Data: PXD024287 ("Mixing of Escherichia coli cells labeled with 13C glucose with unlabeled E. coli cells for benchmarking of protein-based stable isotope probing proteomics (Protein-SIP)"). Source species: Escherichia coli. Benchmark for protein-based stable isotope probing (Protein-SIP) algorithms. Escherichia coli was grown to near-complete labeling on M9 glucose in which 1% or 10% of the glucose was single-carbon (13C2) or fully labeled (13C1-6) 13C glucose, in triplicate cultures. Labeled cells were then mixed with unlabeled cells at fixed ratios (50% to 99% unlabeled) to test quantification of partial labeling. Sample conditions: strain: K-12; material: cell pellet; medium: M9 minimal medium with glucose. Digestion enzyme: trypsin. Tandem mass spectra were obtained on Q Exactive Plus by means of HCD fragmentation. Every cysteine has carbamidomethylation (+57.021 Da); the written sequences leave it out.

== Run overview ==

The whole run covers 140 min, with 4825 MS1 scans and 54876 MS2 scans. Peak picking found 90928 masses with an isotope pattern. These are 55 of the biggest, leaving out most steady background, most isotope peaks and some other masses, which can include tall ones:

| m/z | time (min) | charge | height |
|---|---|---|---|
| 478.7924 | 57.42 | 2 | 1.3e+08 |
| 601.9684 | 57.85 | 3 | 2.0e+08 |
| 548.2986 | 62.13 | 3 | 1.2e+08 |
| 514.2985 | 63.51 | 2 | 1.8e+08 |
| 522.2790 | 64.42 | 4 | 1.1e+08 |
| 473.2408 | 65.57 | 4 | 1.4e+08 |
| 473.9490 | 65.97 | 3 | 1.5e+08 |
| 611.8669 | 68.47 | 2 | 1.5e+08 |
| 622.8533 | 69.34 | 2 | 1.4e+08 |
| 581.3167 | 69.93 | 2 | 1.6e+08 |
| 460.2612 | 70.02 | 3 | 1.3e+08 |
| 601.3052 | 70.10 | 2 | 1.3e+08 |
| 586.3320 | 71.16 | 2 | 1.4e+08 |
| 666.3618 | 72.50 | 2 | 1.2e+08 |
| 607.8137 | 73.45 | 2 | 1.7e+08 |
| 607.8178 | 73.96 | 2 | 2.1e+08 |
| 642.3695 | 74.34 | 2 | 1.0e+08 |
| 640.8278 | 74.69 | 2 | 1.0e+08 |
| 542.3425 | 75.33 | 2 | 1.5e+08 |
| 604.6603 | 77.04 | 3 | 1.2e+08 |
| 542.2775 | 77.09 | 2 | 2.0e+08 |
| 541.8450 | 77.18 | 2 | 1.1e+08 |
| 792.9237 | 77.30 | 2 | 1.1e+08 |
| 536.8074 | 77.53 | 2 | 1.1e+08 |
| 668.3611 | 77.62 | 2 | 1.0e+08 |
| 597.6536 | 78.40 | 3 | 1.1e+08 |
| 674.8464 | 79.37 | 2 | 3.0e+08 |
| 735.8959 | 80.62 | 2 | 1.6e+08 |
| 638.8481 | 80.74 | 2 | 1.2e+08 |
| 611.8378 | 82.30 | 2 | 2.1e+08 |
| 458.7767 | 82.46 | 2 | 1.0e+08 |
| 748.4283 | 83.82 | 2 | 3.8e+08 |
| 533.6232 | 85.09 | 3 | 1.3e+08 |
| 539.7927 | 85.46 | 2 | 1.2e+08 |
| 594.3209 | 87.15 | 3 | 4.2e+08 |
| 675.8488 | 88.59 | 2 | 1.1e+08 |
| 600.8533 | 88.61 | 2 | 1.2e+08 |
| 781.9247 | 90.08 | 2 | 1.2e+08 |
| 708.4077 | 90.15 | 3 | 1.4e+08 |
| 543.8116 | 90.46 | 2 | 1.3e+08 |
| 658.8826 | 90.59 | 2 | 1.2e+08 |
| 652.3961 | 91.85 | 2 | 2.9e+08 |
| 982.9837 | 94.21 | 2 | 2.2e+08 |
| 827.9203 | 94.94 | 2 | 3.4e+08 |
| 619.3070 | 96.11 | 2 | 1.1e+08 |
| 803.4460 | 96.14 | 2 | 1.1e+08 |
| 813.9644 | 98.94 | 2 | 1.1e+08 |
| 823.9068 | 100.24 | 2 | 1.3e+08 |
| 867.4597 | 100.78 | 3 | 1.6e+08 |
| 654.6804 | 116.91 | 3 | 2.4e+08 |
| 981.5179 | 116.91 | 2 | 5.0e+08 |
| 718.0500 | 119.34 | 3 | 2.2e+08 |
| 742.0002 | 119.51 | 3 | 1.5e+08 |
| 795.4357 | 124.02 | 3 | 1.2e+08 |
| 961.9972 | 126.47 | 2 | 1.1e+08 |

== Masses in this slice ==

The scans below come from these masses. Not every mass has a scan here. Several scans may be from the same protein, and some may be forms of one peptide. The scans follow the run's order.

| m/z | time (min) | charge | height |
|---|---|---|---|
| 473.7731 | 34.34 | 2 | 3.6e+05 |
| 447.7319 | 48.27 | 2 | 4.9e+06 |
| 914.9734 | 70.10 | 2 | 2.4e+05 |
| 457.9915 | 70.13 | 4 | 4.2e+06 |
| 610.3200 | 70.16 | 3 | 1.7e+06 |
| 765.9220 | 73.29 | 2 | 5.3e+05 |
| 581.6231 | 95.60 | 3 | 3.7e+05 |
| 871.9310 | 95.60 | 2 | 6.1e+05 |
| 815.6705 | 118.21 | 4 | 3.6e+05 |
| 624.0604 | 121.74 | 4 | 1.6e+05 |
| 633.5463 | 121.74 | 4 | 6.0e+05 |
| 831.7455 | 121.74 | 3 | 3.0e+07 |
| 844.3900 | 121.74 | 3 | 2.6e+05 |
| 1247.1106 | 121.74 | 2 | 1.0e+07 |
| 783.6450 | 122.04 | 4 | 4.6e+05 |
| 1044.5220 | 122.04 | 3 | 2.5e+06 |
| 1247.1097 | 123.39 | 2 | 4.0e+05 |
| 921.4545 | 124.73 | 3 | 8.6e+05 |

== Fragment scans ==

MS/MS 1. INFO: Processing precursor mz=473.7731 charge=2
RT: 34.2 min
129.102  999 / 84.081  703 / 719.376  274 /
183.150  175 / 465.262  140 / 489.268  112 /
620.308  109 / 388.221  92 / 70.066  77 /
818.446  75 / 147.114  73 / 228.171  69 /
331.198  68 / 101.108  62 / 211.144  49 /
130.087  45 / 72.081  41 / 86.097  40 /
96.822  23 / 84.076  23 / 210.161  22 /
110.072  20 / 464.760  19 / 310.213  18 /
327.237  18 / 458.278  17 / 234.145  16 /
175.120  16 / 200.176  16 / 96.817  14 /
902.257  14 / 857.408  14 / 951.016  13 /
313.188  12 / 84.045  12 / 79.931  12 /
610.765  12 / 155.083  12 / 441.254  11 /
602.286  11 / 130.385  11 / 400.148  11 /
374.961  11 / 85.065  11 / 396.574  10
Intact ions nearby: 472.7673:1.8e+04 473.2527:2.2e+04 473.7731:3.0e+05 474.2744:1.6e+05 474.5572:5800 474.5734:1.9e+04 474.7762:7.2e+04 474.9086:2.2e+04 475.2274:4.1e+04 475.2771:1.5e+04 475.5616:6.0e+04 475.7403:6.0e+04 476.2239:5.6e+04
Assignments: y1 at 147.114, y2 at 234.145, y3 at 331.198, y4 at 388.221, y5 at 489.268, y6 at 620.308, y7 at 719.376, y8 at 818.446, b2 at 228.171, b3 at 327.237, b4 at 458.278, y1-H2O at 129.102, y1-NH3 at 130.087, y3-H2O at 313.188, b2-H2O at 210.161, b2-NH3 at 211.144, b3-NH3 at 310.213, b4-NH3 at 441.254, a1 at 101.108, a2 at 200.176, precursor-NH3 2+ at 465.262, int. GP at 155.083, imm. P at 70.066, imm. V at 72.081, imm. K-NH3 at 84.081
Proposed sequence: KVVMTGPSK (secure, 99%)
Source protein: Glyceraldehyde-3-phosphate dehydrogenase A (gapA, P0A9B4)

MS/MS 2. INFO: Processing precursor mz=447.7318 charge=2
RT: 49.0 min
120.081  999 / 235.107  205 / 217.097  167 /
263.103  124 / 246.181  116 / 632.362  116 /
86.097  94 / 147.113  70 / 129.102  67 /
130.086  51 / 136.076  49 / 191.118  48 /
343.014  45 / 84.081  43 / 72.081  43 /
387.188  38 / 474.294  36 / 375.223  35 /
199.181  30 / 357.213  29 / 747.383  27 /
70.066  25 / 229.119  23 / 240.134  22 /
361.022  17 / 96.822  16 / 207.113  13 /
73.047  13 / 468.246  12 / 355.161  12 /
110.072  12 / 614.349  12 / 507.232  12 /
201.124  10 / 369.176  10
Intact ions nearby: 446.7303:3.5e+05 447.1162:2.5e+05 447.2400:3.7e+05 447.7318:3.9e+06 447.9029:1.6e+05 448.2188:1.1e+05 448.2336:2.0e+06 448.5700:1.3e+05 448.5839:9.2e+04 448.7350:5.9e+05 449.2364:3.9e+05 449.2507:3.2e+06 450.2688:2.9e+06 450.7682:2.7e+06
Assignments: y1 at 147.113, y2 at 246.181, y3 at 375.223, y4 at 474.294, y6 at 632.362, y7 at 747.383, b2 at 263.103, y1-H2O at 129.102, y1-NH3 at 130.086, y3-H2O at 357.213, y6-H2O at 614.349, a2 at 235.107, int. TV at 201.124, int. VE at 229.119, int. GTVE at 387.188, imm. V at 72.081, imm. K-NH3 at 84.081, imm. F at 120.081
Proposed sequence: FDGTVEVK (secure, 99%)
Source protein: Glyceraldehyde-3-phosphate dehydrogenase A (gapA, P0A9B4)

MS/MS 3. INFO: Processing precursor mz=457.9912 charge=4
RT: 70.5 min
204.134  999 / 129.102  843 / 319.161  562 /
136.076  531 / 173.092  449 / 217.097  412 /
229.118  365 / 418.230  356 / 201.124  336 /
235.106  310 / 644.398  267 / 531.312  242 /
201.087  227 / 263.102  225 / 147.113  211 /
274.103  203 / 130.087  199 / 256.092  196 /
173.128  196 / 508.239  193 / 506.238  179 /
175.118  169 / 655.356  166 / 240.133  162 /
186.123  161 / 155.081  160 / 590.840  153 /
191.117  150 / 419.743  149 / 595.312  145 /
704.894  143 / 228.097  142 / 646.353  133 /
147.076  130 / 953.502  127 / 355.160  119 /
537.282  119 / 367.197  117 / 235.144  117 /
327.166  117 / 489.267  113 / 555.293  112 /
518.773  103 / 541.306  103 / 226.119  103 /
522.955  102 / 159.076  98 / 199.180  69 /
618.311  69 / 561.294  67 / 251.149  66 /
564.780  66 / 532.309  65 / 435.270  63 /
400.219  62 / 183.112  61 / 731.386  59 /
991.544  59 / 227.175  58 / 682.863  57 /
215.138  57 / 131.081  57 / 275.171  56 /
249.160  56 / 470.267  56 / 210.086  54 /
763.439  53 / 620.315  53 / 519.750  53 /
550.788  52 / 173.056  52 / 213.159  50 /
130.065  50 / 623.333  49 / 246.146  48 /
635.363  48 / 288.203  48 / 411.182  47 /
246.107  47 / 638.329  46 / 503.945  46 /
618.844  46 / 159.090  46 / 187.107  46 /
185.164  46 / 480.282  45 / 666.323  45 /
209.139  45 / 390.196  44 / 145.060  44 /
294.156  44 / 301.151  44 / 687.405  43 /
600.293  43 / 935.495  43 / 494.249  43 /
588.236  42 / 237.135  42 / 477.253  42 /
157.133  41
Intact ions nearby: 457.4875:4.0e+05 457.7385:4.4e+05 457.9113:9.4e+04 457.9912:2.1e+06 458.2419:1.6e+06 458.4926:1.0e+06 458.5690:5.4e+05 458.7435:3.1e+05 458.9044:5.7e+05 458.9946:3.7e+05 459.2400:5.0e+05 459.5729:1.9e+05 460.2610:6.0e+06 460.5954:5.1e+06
Assignments: y1 at 147.113, y2 at 204.134, y3 at 319.161, y4 at 418.230, y5 at 531.312, y6 at 644.398, y8 2+ at 419.743, y9 at 953.502, y9 2+ at 477.253, y10 2+ at 541.306, y11 2+ at 590.840, y12 2+ at 655.356, y13 2+ at 704.894, y13 3+ at 470.267, y14 3+ at 503.945, y15 3+ at 522.955, y16 3+ at 561.294, b2 at 263.102, y1-H2O at 129.102, y1-NH3 at 130.087, y2-H2O at 186.123, y2-NH3 at 187.107, y3-H2O at 301.151, y4-H2O at 400.219, y9-H2O at 935.495, y10-H2O 2+ at 532.309, y12-H2O 2+ at 646.353, a2 at 235.106, int. DGT-H2O at 256.092, int. DGT at 274.103
Proposed sequence: FDGTVEVKDGHLIVN[Deamidated]GK (secure, 99%)
Source protein: Glyceraldehyde-3-phosphate dehydrogenase A (gapA, P0A9B4)

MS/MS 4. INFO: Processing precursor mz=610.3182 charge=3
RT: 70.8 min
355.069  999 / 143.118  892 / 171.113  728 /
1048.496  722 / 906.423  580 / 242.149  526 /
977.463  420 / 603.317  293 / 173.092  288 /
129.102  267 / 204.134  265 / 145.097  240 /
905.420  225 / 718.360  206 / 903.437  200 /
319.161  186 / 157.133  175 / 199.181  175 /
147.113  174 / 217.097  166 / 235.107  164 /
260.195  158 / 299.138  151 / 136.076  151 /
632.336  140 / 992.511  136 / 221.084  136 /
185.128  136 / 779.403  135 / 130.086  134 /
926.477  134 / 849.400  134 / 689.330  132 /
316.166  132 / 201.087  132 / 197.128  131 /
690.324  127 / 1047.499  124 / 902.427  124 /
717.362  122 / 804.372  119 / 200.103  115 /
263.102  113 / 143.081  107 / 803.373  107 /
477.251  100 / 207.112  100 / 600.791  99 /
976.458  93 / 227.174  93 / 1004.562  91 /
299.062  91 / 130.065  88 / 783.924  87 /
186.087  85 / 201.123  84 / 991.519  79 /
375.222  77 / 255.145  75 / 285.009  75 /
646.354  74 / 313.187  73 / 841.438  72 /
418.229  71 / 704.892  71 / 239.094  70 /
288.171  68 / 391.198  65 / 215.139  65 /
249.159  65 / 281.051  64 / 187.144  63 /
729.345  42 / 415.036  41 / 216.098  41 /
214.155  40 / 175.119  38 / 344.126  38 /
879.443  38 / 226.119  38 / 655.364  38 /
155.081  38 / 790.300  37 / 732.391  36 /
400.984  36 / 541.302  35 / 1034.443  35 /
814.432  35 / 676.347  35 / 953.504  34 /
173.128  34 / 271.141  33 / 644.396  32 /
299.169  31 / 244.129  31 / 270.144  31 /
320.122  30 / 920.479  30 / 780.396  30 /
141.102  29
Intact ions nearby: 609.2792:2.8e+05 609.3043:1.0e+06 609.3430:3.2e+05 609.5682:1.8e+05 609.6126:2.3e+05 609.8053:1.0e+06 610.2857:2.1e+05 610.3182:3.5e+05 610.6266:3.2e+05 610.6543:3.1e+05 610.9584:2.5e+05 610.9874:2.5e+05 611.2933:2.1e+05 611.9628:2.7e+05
Same neutral mass as scan 3, at another charge and at about the same time. Shared peaks include scan 3's y3, y4, y6, y9, y9 2+, y10 2+, y12 2+ and y13 2+.
Assignments: y1 at 147.113, y2 at 204.134, y3 at 319.161, y4 at 418.229, y6 at 644.396, y9 at 953.504, y9 2+ at 477.251, y10 2+ at 541.302, y12 2+ at 655.364, y13 2+ at 704.892, y15 2+ at 783.924, y16 2+ at 841.438, b2 at 263.102, b3 at 320.122, b10 at 1048.496, y1-H2O at 129.102, y1-NH3 at 130.086, y12-H2O 2+ at 646.354, a2 at 235.107
Proposed sequence: FDGTVEVKDGHLIVN[Deamidated]GK (secure, 99%)
Source protein: Glyceraldehyde-3-phosphate dehydrogenase A (gapA, P0A9B4)

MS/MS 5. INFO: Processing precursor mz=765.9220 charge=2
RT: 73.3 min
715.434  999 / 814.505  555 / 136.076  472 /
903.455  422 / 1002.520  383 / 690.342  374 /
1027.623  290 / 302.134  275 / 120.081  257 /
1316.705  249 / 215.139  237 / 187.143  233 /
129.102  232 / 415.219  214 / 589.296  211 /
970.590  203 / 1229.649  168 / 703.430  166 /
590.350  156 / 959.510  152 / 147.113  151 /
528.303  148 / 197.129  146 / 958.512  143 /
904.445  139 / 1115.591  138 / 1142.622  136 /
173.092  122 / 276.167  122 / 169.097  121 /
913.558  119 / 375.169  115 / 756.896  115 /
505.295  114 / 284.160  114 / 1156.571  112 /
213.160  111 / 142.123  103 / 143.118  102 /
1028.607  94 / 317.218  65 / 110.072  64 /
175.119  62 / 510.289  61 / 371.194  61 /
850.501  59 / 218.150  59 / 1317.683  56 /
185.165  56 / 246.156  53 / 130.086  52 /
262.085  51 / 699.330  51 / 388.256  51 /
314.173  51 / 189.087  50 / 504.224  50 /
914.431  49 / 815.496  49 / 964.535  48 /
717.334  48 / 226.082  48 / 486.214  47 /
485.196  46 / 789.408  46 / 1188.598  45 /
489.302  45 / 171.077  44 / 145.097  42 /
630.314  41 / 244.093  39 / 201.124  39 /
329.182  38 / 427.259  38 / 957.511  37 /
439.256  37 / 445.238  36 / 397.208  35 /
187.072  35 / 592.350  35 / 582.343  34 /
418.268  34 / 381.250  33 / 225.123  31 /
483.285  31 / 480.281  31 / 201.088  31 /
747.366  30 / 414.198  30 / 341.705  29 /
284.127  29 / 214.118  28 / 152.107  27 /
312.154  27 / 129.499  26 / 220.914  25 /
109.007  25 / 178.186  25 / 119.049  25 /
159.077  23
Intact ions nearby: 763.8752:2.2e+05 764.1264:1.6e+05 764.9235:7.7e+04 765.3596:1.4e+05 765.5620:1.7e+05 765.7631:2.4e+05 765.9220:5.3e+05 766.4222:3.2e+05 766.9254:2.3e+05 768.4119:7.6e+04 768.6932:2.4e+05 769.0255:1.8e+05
Assignments: y1 at 147.113, y2 at 218.150, y4 at 418.268, y5 at 505.295, y7 at 715.434, y8 at 814.505, y9 at 913.558, y10 at 970.590, y11 at 1027.623, y12 at 1142.622, y13 at 1229.649, y14 at 1316.705, b2 at 215.139, b5 at 504.224, b8 at 717.334, y1-H2O at 129.102, y1-NH3 at 130.086, y2-NH3 at 201.124, b2-H2O at 197.129, b3-H2O at 284.160, b4-H2O at 371.194, b5-H2O at 486.214, b8-H2O at 699.330, a2 at 187.143, int. GGV at 214.118
Proposed sequence: LTSSDGGVVPLSSIAK (secure, 99%)
Source protein: Multidrug resistance protein MdtB (mdtB, Q8X7J4)
Probable second peptide in the scan: TAELLVNVTPSETR/2 at m/z 765.41, with b2 at 173.092, y1 at 175.119, y2 at 276.167, b3 at 302.134, b4 at 415.219, b5 at 528.303, y5 at 589.296, y6 at 690.342, y7 at 789.408, y8 at 903.455, y9 at 1002.520

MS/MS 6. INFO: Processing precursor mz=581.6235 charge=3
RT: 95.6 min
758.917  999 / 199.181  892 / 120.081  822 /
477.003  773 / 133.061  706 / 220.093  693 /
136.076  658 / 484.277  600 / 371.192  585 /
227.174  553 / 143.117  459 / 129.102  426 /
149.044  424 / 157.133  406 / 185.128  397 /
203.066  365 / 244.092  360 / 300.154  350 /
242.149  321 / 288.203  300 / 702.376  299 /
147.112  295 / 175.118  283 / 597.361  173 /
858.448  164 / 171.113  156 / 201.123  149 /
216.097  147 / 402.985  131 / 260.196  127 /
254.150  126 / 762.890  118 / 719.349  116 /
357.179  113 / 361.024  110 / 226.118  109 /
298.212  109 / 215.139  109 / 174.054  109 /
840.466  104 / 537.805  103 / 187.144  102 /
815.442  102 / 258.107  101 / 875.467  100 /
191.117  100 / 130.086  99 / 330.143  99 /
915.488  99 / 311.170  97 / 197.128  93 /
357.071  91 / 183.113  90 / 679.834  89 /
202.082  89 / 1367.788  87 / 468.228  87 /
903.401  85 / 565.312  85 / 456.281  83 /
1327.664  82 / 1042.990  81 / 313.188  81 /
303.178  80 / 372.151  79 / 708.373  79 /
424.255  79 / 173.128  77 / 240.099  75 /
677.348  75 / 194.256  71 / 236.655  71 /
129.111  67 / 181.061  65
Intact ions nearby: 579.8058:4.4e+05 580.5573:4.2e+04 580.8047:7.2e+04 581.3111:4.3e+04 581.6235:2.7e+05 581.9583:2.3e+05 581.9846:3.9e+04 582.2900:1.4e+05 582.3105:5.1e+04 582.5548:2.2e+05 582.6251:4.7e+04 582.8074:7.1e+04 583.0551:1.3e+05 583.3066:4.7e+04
Assignments: y1 at 133.061, y2 at 220.093, b2 at 185.128, b3 at 300.154, b4 at 371.192, b5 at 484.277, b6 at 597.361, y2-H2O at 202.082, y2-NH3 at 203.066, y3-H2O at 330.143, a2 at 157.133, a5 at 456.281, int. ADA at 258.107, int. ALI at 298.212, int. INE at 357.179, int. QQD at 372.151
Proposed sequence: IADALINEAQQDLQSN (secure, 99%)
Source protein: Negative regulator of flagellin synthesis (flgM, P0AEM4)

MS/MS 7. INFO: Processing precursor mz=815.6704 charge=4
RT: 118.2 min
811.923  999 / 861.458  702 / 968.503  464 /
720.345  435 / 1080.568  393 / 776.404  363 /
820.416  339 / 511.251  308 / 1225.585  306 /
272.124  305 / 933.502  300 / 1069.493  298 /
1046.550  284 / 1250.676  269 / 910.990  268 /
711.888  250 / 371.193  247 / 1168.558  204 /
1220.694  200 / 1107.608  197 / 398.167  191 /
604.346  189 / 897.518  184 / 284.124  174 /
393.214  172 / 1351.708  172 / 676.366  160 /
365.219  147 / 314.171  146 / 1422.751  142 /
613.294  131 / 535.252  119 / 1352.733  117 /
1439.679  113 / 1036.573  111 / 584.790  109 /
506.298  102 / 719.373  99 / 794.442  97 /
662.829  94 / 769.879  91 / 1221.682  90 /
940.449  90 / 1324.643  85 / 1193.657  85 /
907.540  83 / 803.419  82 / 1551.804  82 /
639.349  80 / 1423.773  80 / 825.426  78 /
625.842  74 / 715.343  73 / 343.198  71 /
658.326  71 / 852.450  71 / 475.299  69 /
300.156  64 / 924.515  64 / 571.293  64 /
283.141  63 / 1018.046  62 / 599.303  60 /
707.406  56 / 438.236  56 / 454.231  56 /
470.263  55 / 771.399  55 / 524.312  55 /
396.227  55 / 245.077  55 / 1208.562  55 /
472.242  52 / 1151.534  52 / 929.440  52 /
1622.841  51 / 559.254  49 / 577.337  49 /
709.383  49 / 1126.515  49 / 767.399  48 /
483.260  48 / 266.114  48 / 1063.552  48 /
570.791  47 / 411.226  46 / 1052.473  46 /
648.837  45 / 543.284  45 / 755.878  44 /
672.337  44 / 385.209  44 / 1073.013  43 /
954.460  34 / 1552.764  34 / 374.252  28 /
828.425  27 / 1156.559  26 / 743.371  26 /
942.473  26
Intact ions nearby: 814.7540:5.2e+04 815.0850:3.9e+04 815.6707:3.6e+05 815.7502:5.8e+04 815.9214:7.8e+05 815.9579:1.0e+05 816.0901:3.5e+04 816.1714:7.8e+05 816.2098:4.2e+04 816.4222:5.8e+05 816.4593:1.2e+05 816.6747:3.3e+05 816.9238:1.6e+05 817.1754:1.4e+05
Assignments: y3 at 374.252, y4 at 475.299, y5 at 604.346, y6 at 719.373, y7 at 820.416, y8 at 933.502, y9 at 1080.568, y10 at 1193.657, y11 at 1250.676, y11 2+ at 625.842, y12 2+ at 676.366, y13 at 1422.751, y13 2+ at 711.888, y14 at 1551.804, y14 2+ at 776.404, y15 at 1622.841, y15 2+ at 811.923, y16 2+ at 861.458, y17 2+ at 910.990, y18 2+ at 968.503, y19 2+ at 1018.046, y20 2+ at 1046.550, b3 at 284.124, b4 at 398.167, b5 at 511.251, b6 at 639.349, b7 at 825.426, b8 at 940.449, b9 at 1069.493, b9 2+ at 535.252, b10 at 1168.558, b10 2+ at 584.790, b11 at 1225.585, b11 2+ at 613.294, b12 at 1324.643, b12 2+ at 662.829, b13 at 1439.679, b13 2+ at 720.345, b14 2+ at 769.879, y9-NH3 at 1063.552, y14-H2O 2+ at 767.399, y16-H2O 2+ at 852.450, b3-H2O at 266.114, b9-NH3 at 1052.473, b10-NH3 at 1151.534, b11-NH3 at 1208.562, a5 at 483.260, int. DE at 245.077, int. GVD at 272.124, int. PAN at 283.141, int. VAE at 300.156, int. VDV at 314.171, int. ATGL at 343.198, int. VGVD at 371.193, int. EVGV at 385.209, int. PANL at 396.227, int. KWDE at 559.254
Proposed sequence: DPANLKWDEVGVDVVAEATGLFLTDETARK (secure, 99%)
Source protein: Glyceraldehyde-3-phosphate dehydrogenase A (gapA, P0A9B4)
Probable second peptide in the scan: EPAILAEISGIVSFGK/2 at m/z 815.96, with b4 at 411.226, y4 at 438.236, b5 at 524.312, y7 at 707.406, y8 at 794.442, y10 at 1036.573, y11 at 1107.608, y12 at 1220.694

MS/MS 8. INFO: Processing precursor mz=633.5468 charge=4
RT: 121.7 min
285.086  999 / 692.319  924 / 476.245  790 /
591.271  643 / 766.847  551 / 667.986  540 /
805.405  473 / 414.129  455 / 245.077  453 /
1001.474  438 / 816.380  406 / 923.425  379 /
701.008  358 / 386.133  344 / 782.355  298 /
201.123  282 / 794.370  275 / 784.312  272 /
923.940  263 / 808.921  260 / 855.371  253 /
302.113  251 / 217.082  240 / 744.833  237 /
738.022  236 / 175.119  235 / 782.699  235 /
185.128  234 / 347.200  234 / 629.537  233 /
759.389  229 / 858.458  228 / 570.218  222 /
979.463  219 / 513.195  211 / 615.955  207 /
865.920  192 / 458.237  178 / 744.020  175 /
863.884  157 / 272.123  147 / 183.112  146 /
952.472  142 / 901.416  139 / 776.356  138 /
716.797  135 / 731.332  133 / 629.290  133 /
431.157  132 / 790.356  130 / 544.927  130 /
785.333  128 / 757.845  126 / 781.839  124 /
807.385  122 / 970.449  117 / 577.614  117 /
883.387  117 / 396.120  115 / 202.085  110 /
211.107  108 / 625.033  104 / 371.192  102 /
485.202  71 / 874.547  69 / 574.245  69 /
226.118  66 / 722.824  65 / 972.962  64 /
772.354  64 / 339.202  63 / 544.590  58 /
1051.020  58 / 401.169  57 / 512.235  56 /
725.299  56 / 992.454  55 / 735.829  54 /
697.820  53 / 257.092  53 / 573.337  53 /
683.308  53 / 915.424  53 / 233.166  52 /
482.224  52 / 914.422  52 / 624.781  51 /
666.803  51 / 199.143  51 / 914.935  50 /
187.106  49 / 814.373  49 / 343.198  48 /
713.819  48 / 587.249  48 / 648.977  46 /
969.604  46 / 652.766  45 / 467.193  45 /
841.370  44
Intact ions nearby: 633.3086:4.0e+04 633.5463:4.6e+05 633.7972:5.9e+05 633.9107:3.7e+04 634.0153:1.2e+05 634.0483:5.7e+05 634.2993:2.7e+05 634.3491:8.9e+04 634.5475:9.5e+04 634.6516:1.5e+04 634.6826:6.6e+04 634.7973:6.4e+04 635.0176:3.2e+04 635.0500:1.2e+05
Assignments: y1 at 175.119, y3 at 347.200, y4 at 476.245, y5 at 591.271, y6 at 692.319, y7 at 805.405, y8 at 952.472, y13 2+ at 731.332, y14 2+ at 766.847, y15 2+ at 816.380, y16 2+ at 865.920, y17 2+ at 923.425, y18 2+ at 972.962, y19 2+ at 1001.474, y20 2+ at 1051.020, b2 at 302.113, b3 at 431.157, b5 at 587.249, y4-H2O at 458.237, y5-NH3 at 574.245, y13-NH3 2+ at 722.824, y14-H2O 2+ at 757.845, y15-H2O 2+ at 807.385, y17-H2O 2+ at 914.422, precursor-NH3 4+ at 629.290, int. GVD at 272.123, int. ATGL at 343.198, int. VGVD at 371.192, int. DEVG at 401.169, precursor-NH3 4+ isotope at 629.537
Proposed sequence: WDEVGVDVVAEATGLFLTDETAR, carrying a calcium ion in place of two protons (+37.947 Da) at an undetermined site (probable, 90%)
Source protein: Glyceraldehyde-3-phosphate dehydrogenase A (gapA, P0A9B4)

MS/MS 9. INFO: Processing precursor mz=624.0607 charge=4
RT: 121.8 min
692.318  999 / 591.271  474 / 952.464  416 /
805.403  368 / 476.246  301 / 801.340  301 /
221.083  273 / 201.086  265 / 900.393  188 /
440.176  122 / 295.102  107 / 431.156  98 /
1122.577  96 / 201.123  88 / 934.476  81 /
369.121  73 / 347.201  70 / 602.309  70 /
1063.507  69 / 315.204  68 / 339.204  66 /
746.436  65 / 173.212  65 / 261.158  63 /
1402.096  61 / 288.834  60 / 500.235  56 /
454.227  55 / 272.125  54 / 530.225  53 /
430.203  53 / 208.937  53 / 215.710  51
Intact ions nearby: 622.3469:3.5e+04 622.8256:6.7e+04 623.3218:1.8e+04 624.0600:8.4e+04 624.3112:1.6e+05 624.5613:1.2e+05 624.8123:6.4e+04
Against scan 8, the neutral mass is about 37.94 Da lighter. Recurring here: scan 8's b3, y3, y4, y5, y6, y7 and y8.
Assignments: y3 at 347.201, y4 at 476.246, y5 at 591.271, y6 at 692.318, y7 at 805.403, y8 at 952.464, y10 at 1122.577, b3 at 431.156, b4 at 530.225, b7 at 801.340, int. AE at 201.086, int. LF at 261.158, int. GVD at 272.125
Proposed sequence: WDEVGVDVVAEATGLFLTDETAR (secure, 99%)
Source protein: Glyceraldehyde-3-phosphate dehydrogenase A (gapA, P0A9B4)

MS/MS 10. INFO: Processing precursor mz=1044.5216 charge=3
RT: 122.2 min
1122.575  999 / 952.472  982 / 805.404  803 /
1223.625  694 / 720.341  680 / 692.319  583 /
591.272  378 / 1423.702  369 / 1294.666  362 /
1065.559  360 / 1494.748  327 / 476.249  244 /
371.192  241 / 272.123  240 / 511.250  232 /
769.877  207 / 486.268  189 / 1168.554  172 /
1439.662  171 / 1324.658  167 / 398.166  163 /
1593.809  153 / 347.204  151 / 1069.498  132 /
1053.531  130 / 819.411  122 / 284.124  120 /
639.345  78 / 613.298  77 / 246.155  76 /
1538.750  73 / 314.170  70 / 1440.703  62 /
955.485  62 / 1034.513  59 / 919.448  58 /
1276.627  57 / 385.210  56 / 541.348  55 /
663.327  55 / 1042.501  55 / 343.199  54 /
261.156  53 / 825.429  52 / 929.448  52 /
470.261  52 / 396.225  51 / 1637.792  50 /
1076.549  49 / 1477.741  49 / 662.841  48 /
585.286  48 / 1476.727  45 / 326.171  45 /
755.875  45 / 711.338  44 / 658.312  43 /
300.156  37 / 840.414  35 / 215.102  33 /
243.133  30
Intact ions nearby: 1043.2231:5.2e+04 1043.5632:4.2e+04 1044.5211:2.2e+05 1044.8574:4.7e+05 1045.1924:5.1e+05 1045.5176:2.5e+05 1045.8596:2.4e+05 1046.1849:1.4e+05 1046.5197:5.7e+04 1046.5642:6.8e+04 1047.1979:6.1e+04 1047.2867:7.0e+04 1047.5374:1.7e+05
Relative to scan 7, the neutral mass is about 128.11 Da lighter. The peaks in common include scan 7's b7, b9, b10, b11 2+, b12, b13, b13 2+ and b14 2+. Shifted by that mass: scan 7's y5 to 476.249 (y4 here), y6 to 591.272 (y5 here), y7 to 692.319 (y6 here), y8 to 805.404 (y7 here), y9 to 952.472 (y8 here).
Assignments: y2 at 246.155, y3 at 347.204, y4 at 476.249, y5 at 591.272, y6 at 692.319, y7 at 805.404, y8 at 952.472, y9 at 1065.559, y10 at 1122.575, y11 at 1223.625, y12 at 1294.666, y13 at 1423.702, y14 at 1494.748, y15 at 1593.809, b3 at 284.124, b4 at 398.166, b5 at 511.250, b6 at 639.345, b7 at 825.429, b9 at 1069.498, b10 at 1168.554, b11 2+ at 613.298, b12 at 1324.658, b13 at 1439.662, b13 2+ at 720.341, b14 at 1538.750, b14 2+ at 769.877, b15 at 1637.792, b15 2+ at 819.411, b17 2+ at 919.448, y14-H2O at 1476.727, b13-H2O 2+ at 711.338, int. VD at 215.102, int. GVD at 272.123, int. VAE at 300.156, int. VDV at 314.170, int. ATGL at 343.199, int. VGVD at 371.192, int. EVGV at 385.210, int. PANL at 396.225, y14-H2O isotope at 1477.741
Proposed sequence: DPANLKWDEVGVDVVAEATGLFLTDETAR (secure, 99%)
Source protein: Glyceraldehyde-3-phosphate dehydrogenase A (gapA, P0A9B4)

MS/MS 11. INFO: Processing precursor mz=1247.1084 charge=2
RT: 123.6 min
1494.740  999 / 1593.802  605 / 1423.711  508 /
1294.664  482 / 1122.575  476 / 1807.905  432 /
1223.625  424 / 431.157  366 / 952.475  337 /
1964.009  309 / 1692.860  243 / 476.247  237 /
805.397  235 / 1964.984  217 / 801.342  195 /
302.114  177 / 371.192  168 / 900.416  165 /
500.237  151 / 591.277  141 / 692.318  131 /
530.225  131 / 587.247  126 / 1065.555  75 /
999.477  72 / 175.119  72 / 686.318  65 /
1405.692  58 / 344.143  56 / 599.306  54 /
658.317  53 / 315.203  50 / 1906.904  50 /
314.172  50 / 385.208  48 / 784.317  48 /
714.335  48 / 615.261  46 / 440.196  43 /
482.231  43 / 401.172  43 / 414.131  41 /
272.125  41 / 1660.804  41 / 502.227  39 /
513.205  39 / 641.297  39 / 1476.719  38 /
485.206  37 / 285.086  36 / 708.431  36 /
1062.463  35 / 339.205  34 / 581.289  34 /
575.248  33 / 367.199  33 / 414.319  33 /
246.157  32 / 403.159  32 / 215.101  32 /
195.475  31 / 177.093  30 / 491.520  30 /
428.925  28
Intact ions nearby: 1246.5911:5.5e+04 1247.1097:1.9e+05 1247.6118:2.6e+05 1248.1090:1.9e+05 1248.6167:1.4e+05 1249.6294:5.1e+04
Same neutral mass as scan 9, in a different charge state, but 2 min later. The peaks in common include scan 9's b4, b7, y4, y5, y6, y7, y8 and y10.
Assignments: y1 at 175.119, y2 at 246.157, y4 at 476.247, y5 at 591.277, y6 at 692.318, y7 at 805.397, y8 at 952.475, y9 at 1065.555, y10 at 1122.575, y11 at 1223.625, y12 at 1294.664, y13 at 1423.711, y14 at 1494.740, y15 at 1593.802, y16 at 1692.860, y17 at 1807.905, y19 at 1964.009, b2 at 302.114, b3 at 431.157, b4 at 530.225, b5 at 587.247, b6 at 686.318, b7 at 801.342, b8 at 900.416, b9 at 999.477, y13-H2O at 1405.692, y14-H2O at 1476.719, a3 at 403.159, a4 at 502.227, a6 at 658.317, int. VD at 215.101, int. GVD at 272.125, int. VDV at 314.172, int. DEV at 344.143, int. VGVD at 371.192, int. EVGV at 385.208
Proposed sequence: WDEVGVDVVAEATGLFLTDETAR (secure, 99%)
Source protein: Glyceraldehyde-3-phosphate dehydrogenase A (gapA, P0A9B4)

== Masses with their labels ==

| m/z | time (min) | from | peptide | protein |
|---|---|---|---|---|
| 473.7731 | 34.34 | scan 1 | KVVMTGPSK | gapA |
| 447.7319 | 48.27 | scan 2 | FDGTVEVK | gapA |
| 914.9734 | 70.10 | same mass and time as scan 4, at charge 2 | FDGTVEVKDGHLIVN[Deamidated]GK | gapA |
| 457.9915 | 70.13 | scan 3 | FDGTVEVKDGHLIVN[Deamidated]GK | gapA |
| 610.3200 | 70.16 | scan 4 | FDGTVEVKDGHLIVN[Deamidated]GK | gapA |
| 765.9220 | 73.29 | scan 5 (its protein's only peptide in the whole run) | LTSSDGGVVPLSSIAK | mdtB (rests on one peptide) |
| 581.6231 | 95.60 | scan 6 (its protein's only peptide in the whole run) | IADALINEAQQDLQSN | flgM (rests on one peptide) |
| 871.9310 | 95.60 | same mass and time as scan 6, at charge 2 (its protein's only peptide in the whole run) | IADALINEAQQDLQSN | flgM (rests on one peptide) |
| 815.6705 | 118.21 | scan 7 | DPANLKWDEVGVDVVAEATGLFLTDETARK | gapA |
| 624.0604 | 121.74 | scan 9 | WDEVGVDVVAEATGLFLTDETAR | gapA |
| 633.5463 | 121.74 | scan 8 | WDEVGVDVVAEATGLFLTDETAR with a calcium ion in place of two protons (+37.947 Da); the site is not settled | gapA |
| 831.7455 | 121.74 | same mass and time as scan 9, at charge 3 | WDEVGVDVVAEATGLFLTDETAR | gapA |
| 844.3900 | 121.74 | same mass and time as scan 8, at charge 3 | WDEVGVDVVAEATGLFLTDETAR and a calcium ion in place of two protons (+37.947 Da), position not fixed by the fragments | gapA |
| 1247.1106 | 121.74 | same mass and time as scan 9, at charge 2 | WDEVGVDVVAEATGLFLTDETAR | gapA |
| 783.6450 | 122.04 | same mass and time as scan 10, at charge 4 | DPANLKWDEVGVDVVAEATGLFLTDETAR | gapA |
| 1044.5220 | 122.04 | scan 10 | DPANLKWDEVGVDVVAEATGLFLTDETAR | gapA |
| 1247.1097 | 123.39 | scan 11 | WDEVGVDVVAEATGLFLTDETAR | gapA |
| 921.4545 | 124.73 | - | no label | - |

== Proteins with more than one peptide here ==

- Scans 1, 2, 3, 4, 7, 8, 9, 10 and 11: 6 peptides of Glyceraldehyde-3-phosphate dehydrogenase A (gapA, P0A9B4). These scans cover residues 54-70, 79-108 and 116-124 of its 331 residues.